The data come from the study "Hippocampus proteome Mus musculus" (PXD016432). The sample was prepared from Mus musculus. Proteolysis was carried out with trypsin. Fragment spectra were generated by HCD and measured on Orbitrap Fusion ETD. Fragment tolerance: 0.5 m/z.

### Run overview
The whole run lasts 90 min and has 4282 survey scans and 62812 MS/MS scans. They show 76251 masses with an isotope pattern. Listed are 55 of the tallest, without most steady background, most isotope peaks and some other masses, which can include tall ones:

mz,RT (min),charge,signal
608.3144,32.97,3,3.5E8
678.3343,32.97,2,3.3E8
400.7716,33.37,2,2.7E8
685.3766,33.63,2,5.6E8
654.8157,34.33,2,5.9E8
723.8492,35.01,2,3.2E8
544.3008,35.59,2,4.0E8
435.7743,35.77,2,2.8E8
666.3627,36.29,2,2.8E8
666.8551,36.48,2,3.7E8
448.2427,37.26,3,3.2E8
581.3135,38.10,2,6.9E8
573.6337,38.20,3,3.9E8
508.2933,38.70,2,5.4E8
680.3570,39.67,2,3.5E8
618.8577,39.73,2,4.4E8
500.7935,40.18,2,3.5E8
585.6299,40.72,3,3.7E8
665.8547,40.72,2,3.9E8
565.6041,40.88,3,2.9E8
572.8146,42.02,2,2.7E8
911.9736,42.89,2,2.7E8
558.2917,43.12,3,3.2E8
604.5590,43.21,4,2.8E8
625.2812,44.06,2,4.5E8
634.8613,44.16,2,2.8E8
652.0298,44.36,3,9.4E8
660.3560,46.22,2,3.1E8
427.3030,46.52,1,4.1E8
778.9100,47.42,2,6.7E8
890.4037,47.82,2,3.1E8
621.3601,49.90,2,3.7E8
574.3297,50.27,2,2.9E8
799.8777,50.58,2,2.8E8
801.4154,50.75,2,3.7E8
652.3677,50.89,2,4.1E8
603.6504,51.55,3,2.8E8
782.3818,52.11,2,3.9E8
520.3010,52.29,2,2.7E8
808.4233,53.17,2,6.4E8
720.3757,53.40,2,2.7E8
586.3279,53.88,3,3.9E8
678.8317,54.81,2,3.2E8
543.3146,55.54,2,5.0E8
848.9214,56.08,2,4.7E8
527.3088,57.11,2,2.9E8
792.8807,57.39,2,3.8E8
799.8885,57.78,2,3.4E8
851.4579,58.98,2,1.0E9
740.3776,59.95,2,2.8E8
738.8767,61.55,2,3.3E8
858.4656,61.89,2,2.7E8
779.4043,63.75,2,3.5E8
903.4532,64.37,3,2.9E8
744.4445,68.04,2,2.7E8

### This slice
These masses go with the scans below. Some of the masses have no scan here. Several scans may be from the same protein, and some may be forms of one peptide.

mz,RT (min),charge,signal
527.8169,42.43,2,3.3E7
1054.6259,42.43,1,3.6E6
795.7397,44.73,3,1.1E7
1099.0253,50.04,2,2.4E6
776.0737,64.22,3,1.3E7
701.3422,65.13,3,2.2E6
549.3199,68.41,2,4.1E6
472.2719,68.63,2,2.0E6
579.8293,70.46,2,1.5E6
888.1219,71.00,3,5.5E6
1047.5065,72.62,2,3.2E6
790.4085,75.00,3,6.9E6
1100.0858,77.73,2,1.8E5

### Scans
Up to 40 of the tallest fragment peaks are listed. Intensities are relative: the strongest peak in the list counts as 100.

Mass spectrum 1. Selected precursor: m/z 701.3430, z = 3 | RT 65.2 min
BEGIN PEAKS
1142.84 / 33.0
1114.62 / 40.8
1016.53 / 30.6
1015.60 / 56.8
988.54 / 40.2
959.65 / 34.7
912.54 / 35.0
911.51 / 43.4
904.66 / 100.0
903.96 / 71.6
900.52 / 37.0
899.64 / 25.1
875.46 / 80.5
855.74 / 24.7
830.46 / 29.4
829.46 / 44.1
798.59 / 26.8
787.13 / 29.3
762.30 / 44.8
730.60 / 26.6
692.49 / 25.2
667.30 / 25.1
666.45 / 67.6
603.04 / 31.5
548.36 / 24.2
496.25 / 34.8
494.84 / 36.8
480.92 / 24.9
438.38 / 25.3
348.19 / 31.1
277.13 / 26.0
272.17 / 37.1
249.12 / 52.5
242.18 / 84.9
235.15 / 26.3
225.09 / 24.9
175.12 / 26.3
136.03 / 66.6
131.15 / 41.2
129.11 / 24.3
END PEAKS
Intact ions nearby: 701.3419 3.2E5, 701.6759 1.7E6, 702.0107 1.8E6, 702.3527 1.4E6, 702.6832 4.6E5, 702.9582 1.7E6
Putative IDs: unassigned

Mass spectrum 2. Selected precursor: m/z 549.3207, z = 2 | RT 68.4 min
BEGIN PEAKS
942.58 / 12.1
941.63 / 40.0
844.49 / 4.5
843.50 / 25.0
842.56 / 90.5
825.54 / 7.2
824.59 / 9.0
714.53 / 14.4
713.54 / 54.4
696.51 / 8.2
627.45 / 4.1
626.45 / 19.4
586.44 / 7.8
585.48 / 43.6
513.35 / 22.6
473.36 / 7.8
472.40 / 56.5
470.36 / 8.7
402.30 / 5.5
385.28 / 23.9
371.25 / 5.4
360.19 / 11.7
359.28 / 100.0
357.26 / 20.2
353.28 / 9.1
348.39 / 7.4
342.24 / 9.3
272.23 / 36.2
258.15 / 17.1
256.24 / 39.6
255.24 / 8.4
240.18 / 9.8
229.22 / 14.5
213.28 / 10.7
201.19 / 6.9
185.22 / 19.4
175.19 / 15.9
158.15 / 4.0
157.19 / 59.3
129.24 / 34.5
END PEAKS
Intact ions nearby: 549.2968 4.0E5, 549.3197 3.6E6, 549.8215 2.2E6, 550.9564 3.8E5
Putative IDs:
1) [Carbamyl]-LVEQLLSPR - 90%
Source protein: Septin (Gm49601, A0A338P6R8)
Explained peaks:
129.24  a1
157.19  b1
175.19  y1
255.24  y2-NH3
256.24  b2
272.23  y2
342.24  y3-NH3
348.39  y6-H2O^2
357.26  a3
359.28  y3
360.19  y3 isotope
385.28  b3
472.40  y4
473.36  y4 isotope
513.35  b4
585.48  y5
586.44  y5 isotope
626.45  b5
627.45  b5 isotope
696.51  y6-NH3
713.54  y6
714.53  y6 isotope
824.59  y7-H2O
842.56  y7
843.50  y7 isotope
941.63  y8
942.58  y8 isotope

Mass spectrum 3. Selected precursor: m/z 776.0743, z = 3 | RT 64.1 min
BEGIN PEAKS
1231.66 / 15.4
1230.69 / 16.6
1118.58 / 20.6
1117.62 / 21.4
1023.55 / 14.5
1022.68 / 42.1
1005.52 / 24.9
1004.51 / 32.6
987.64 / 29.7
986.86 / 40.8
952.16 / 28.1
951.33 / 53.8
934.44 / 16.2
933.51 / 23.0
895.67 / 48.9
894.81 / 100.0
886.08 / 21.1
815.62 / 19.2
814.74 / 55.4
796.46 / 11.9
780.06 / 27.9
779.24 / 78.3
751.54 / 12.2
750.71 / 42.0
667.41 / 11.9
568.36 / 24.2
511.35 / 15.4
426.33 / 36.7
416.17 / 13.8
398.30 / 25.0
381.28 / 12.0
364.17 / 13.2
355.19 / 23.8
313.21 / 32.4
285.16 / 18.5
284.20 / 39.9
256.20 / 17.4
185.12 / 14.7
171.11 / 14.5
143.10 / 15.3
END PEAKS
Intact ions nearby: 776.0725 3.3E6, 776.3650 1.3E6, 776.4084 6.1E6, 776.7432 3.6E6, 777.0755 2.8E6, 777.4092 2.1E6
Putative IDs:
1) GLIAAIC[Carbamidomethyl]AGPTALLAHEVGFGC[Carbamidomethyl]K - 99%
Source protein: Parkinson disease protein 7 homolog (Park7, Q99LX0)
Explained peaks:
143.10  a2
171.11  b2
256.20  y4^2 or a3
284.20  b3
355.19  b4
364.17  y3
398.30  a5
426.33  b5
511.35  y4
568.36  y5
667.41  y6
750.71  y14^2
779.24  y15^2
796.46  y7
814.74  y16^2
894.81  y17^2
933.51  y8
934.44  y8 isotope
951.33  y18^2
986.86  y19^2
1004.51  y9
1005.52  y9 isotope
1117.62  y10
1230.69  y11
1231.66  y11 isotope

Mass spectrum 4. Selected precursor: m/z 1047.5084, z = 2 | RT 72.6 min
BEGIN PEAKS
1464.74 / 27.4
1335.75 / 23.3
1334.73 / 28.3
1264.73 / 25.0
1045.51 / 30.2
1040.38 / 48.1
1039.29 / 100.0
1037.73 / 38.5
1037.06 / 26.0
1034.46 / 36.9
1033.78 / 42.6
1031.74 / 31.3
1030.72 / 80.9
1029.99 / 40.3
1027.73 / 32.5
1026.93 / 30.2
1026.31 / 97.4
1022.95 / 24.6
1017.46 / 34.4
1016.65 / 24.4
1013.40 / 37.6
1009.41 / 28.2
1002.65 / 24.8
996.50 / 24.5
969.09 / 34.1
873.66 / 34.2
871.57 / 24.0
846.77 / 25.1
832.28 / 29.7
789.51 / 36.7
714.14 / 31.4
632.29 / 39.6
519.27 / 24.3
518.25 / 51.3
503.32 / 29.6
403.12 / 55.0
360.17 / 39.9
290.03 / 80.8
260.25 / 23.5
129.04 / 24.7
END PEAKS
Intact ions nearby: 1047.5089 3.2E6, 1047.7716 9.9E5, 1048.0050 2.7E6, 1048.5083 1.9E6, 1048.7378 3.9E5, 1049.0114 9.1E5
Putative IDs:
1) [Carbamyl]-DMIDLEANFEKIENELK - 80%
Source protein: V-type proton ATPase 116 kDa subunit a 1 (Atp6v0a1, Q9Z1G4), if the peptide is right
Explained peaks:
129.04  y1-H2O
260.25  y2
290.03  b2
403.12  b3
503.32  y4
518.25  b4
632.29  y5
846.77  y14^2
873.66  y7
1002.65  y8
1334.73  y11
1335.75  y11 isotope

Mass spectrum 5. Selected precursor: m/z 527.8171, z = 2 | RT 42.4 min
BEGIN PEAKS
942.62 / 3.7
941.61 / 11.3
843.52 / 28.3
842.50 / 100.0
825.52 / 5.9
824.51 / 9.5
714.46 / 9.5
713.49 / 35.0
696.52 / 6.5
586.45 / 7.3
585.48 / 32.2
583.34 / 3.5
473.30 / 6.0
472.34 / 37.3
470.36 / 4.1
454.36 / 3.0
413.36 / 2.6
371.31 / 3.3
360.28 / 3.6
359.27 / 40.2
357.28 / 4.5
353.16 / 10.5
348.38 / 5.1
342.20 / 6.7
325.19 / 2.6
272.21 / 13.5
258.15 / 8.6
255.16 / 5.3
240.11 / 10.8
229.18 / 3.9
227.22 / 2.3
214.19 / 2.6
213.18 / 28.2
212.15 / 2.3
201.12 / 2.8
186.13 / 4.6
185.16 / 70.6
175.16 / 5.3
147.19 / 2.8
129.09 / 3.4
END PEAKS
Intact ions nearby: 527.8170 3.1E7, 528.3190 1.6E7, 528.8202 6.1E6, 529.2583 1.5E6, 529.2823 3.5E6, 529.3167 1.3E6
Against scan 2, the neutral mass is about 43.01 Da lighter. Shared peaks include scan 2's y1, y2, y3, y4, y5, y6, y7 and y8. Moved by the same mass: scan 2's b2 to 213.18, b4 to 470.36, b5 to 583.34.
Putative IDs:
1) LVEQLLSPR - 99%
Source protein: Septin (Gm49601, A0A338P6R8)
Explained peaks:
175.16  y1
185.16  a2
213.18  b2
255.16  y2-NH3
272.21  y2
325.19  b3-NH3
357.28  y6^2
359.27  y3
360.28  y3 isotope
454.36  y4-H2O
470.36  b4
472.34  y4
473.30  y4 isotope
583.34  b5
585.48  y5
586.45  y5 isotope
696.52  b6
713.49  y6
714.46  y6 isotope
824.51  y7-H2O
842.50  y7
843.52  y7 isotope
941.61  y8
942.62  y8 isotope

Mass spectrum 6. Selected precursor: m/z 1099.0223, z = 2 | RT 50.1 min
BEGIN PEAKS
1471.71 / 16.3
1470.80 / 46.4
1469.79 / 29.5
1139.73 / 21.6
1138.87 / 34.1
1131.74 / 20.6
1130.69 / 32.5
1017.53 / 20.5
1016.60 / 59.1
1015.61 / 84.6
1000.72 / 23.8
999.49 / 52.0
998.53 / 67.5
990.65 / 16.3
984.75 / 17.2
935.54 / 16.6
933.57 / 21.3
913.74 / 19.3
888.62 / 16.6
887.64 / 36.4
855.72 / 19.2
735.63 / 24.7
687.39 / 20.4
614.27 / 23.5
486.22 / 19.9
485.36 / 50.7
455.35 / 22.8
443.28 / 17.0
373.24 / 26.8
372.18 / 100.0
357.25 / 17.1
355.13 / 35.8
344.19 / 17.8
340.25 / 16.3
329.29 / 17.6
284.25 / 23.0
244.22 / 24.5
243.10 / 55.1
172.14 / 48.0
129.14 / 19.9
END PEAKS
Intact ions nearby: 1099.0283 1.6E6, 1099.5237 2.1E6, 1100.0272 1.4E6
Putative IDs:
1) [Carbamyl]-QAEIENPLEDPVTGDYVHK - 90%
Source protein: V-type proton ATPase 116 kDa subunit a 1 (Atp6v0a1, Q9Z1G4)
Explained peaks:
129.14  y1-H2O
172.14  b1
243.10  b2
284.25  y2
344.19  a3
355.13  b3-NH3
372.18  b3
373.24  b3 isotope
485.36  b4
486.22  b4 isotope
614.27  b5
735.63  y13^2
913.74  y16^2
998.53  y9-NH3
999.49  y9-NH3 isotope
1015.61  y9
1016.60  y9 isotope
1130.69  y10
1131.74  y10 isotope
1469.79  y13

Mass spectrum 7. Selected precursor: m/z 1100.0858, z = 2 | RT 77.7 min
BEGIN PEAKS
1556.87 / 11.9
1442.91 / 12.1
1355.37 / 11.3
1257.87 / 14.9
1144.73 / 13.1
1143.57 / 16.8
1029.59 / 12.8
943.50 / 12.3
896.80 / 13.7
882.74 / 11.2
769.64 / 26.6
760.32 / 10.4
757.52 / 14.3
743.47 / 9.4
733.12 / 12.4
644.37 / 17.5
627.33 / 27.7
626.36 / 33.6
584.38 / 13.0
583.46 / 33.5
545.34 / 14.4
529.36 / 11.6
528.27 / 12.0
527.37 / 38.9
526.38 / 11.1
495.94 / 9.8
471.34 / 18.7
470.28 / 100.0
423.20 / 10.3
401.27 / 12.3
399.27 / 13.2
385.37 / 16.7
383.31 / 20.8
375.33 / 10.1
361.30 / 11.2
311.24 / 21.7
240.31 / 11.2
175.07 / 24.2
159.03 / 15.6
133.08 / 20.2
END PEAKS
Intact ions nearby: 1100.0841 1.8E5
Putative IDs:
1) [Carbamyl]-TLWTVLDAIDQMWLPVVR - 75%
Source protein: Phosphoglycerate mutase 1 (Pgam1, Q9DBJ1), if the peptide is right
Explained peaks:
159.03  immonium W
175.07  y1
240.31  b2-H2O
470.28  y4
471.34  y4 isotope
527.37  b4-H2O
528.27  b4-H2O isotope
545.34  b4
583.46  y5
584.38  y5 isotope
626.36  b5-H2O
644.37  b5
757.52  b6
769.64  y6
943.50  b8
1143.57  y9
1144.73  y9 isotope
1442.91  y12

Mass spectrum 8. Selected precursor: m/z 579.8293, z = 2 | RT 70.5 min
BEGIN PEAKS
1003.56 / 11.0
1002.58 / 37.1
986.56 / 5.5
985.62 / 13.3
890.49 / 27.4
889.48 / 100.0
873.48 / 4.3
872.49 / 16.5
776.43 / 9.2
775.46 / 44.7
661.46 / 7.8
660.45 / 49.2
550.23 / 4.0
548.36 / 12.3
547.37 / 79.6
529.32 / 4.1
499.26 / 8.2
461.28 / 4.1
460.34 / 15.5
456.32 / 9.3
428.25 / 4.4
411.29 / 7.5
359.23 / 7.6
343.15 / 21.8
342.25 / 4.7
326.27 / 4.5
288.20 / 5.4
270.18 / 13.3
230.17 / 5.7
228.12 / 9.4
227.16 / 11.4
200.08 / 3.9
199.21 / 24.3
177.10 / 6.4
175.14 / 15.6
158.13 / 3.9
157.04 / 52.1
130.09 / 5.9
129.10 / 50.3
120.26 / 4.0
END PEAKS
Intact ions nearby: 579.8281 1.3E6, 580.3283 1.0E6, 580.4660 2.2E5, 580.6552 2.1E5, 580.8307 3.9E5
Putative IDs:
1) [Carbamyl]-LLNDISTALR - 90%
Source protein: Ras/Rap GTPase-activating protein SynGAP (Syngap1, F6SEU4)
Explained peaks:
129.10  a1
157.04  b1
175.14  y1
270.18  b2
288.20  y2
342.25  y3-NH3
359.23  y3
460.34  y4
461.28  y4 isotope
499.26  b4
529.32  y5-H2O
547.37  y5
548.36  y5 isotope
660.45  y6
661.46  y6 isotope
775.46  y7
776.43  y7 isotope
872.49  y8-NH3
873.48  y8-NH3 isotope
889.48  y8
890.49  y8 isotope
985.62  y9-NH3
986.56  y9-NH3 isotope
1002.58  y9
1003.56  y9 isotope

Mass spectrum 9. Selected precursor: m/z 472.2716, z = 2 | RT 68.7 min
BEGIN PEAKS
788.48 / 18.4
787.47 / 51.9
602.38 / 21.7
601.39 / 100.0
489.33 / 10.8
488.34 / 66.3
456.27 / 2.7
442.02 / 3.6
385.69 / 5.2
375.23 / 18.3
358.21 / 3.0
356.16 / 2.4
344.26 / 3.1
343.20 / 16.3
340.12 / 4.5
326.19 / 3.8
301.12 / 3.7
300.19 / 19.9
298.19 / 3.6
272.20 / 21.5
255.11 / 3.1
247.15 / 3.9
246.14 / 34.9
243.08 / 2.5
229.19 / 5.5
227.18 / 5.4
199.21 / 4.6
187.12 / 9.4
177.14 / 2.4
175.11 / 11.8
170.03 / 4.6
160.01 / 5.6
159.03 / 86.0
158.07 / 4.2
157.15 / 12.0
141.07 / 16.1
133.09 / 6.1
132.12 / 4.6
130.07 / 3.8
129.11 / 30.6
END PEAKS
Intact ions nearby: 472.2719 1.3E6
Putative IDs:
1) [Carbamyl]-LWIIEAR - 85%
Source protein: Ras/Rap GTPase-activating protein SynGAP (Syngap1, F6SEU4)
Explained peaks:
129.11  a1
157.15  b1
159.03  immonium W
175.11  y1
229.19  y2-NH3
246.14  y2
326.19  b2-NH3
343.20  b2
358.21  y3-NH3
375.23  y3
456.27  b3
488.34  y4
489.33  y4 isotope
601.39  y5
602.38  y5 isotope
787.47  y6
788.48  y6 isotope

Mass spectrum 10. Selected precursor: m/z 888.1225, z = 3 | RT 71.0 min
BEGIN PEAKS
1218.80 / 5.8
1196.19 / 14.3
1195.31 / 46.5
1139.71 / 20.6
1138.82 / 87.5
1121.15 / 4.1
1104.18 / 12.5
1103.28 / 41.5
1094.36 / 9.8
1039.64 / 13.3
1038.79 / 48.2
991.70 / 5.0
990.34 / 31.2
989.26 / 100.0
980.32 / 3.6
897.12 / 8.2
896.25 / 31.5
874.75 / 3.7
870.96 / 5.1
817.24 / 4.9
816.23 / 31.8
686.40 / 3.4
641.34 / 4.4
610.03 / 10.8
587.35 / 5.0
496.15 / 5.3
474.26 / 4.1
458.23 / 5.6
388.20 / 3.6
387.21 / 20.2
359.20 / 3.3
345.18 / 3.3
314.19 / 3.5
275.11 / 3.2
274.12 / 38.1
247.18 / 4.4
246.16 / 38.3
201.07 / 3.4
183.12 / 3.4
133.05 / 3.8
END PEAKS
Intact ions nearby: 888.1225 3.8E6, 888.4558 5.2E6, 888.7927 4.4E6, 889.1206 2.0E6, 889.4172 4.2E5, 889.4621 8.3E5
Putative IDs:
1) C[Carbamidomethyl]LIAEVWC[Carbamidomethyl]PVTDLDSIQFALRR - 90%
Source protein: V-type proton ATPase 116 kDa subunit a 1 (Atp6v0a1, Q9Z1G4)
Explained peaks:
133.05  a1
246.16  a2
274.12  b2
314.19  y2-NH3
359.20  a3
387.21  b3
388.20  b3 isotope
458.23  b4
587.35  b5
610.03  y10^2
686.40  b6
816.23  y14^2
896.25  y15^2
989.26  y16^2
1038.79  y17^2
1094.36  y18-H2O^2 or y18-NH3^2
1103.28  y18^2
1138.82  y19^2
1195.31  y20^2
1218.80  y10

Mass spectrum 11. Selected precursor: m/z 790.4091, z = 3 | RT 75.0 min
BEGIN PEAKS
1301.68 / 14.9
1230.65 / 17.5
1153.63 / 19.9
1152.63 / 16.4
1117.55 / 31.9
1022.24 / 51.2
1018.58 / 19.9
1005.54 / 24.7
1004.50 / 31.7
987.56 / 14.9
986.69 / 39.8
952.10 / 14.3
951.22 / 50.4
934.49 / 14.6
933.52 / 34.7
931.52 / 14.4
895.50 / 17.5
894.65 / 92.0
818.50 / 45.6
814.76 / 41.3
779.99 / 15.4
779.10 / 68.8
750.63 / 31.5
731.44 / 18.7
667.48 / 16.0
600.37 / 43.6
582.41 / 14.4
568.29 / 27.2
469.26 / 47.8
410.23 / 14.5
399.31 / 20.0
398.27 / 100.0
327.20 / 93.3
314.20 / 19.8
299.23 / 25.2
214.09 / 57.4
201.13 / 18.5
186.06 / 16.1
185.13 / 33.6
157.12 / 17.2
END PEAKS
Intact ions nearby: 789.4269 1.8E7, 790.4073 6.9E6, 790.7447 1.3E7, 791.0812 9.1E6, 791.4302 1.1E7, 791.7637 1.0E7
Relative to scan 3, the neutral mass is about 43.00 Da heavier. Shared peaks include scan 3's y10, y11, y14^2, y15^2, y16^2, y17^2, y18^2 and y19^2. Shifted by that mass: scan 3's b2 to 214.09, b3 to 327.20, b4 to 398.27, b5 to 469.26.
Putative IDs:
1) [Carbamyl]-GLIAAIC[Carbamidomethyl]AGPTALLAHEVGFGC[Carbamidomethyl]K - 85%
Source protein: Parkinson disease protein 7 homolog (Park7, Q99LX0)
Explained peaks:
214.09  b2
299.23  a3
327.20  b3
398.27  b4
399.31  b4 isotope
469.26  b5
568.29  y5
582.41  b6
667.48  y6
750.63  y14^2
779.10  y15^2
814.76  y16^2
894.65  y17^2
933.52  y8
934.49  y8 isotope
951.22  y18^2
986.69  y19^2
1004.50  y9
1005.54  y9 isotope
1022.24  y20^2
1117.55  y10
1230.65  y11
1301.68  y12

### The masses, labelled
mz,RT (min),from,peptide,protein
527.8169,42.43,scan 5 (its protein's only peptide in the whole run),LVEQLLSPR,Septin (A0A338P6R8) (rests on one peptide)
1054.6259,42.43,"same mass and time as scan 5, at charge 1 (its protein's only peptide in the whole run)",LVEQLLSPR,Septin (A0A338P6R8) (rests on one peptide)
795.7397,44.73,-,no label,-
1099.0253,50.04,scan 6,[Carbamyl]-QAEIENPLEDPVTGDYVHK,Atp6v0a1
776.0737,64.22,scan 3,GLIAAIC[Carbamidomethyl]AGPTALLAHEVGFGC[Carbamidomethyl]K,Park7
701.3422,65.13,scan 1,no label,-
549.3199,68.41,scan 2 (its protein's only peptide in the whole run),[Carbamyl]-LVEQLLSPR,Septin (A0A338P6R8) (rests on one peptide)
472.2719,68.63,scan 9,[Carbamyl]-LWIIEAR,Syngap1
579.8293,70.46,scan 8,[Carbamyl]-LLNDISTALR,Syngap1
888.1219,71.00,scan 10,C[Carbamidomethyl]LIAEVWC[Carbamidomethyl]PVTDLDSIQFALRR,Atp6v0a1
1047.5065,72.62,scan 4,[Carbamyl]-DMIDLEANFEKIENELK (uncertain),"Atp6v0a1, if the peptide is right"
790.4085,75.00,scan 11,[Carbamyl]-GLIAAIC[Carbamidomethyl]AGPTALLAHEVGFGC[Carbamidomethyl]K,Park7
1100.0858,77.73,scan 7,[Carbamyl]-TLWTVLDAIDQMWLPVVR (uncertain),"Pgam1, if the peptide is right"

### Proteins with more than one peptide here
- Scans 6 and 10: 2 peptides of V-type proton ATPase 116 kDa subunit a 1 (Atp6v0a1, Q9Z1G4). These scans cover residues 206-224 and 325-346 of its 839 residues. Scan 4 may belong here too.
- Scans 8 and 9: 2 peptides of Ras/Rap GTPase-activating protein SynGAP (Syngap1, F6SEU4). These scans cover residues 266-272 and 717-726 of its 1340 residues.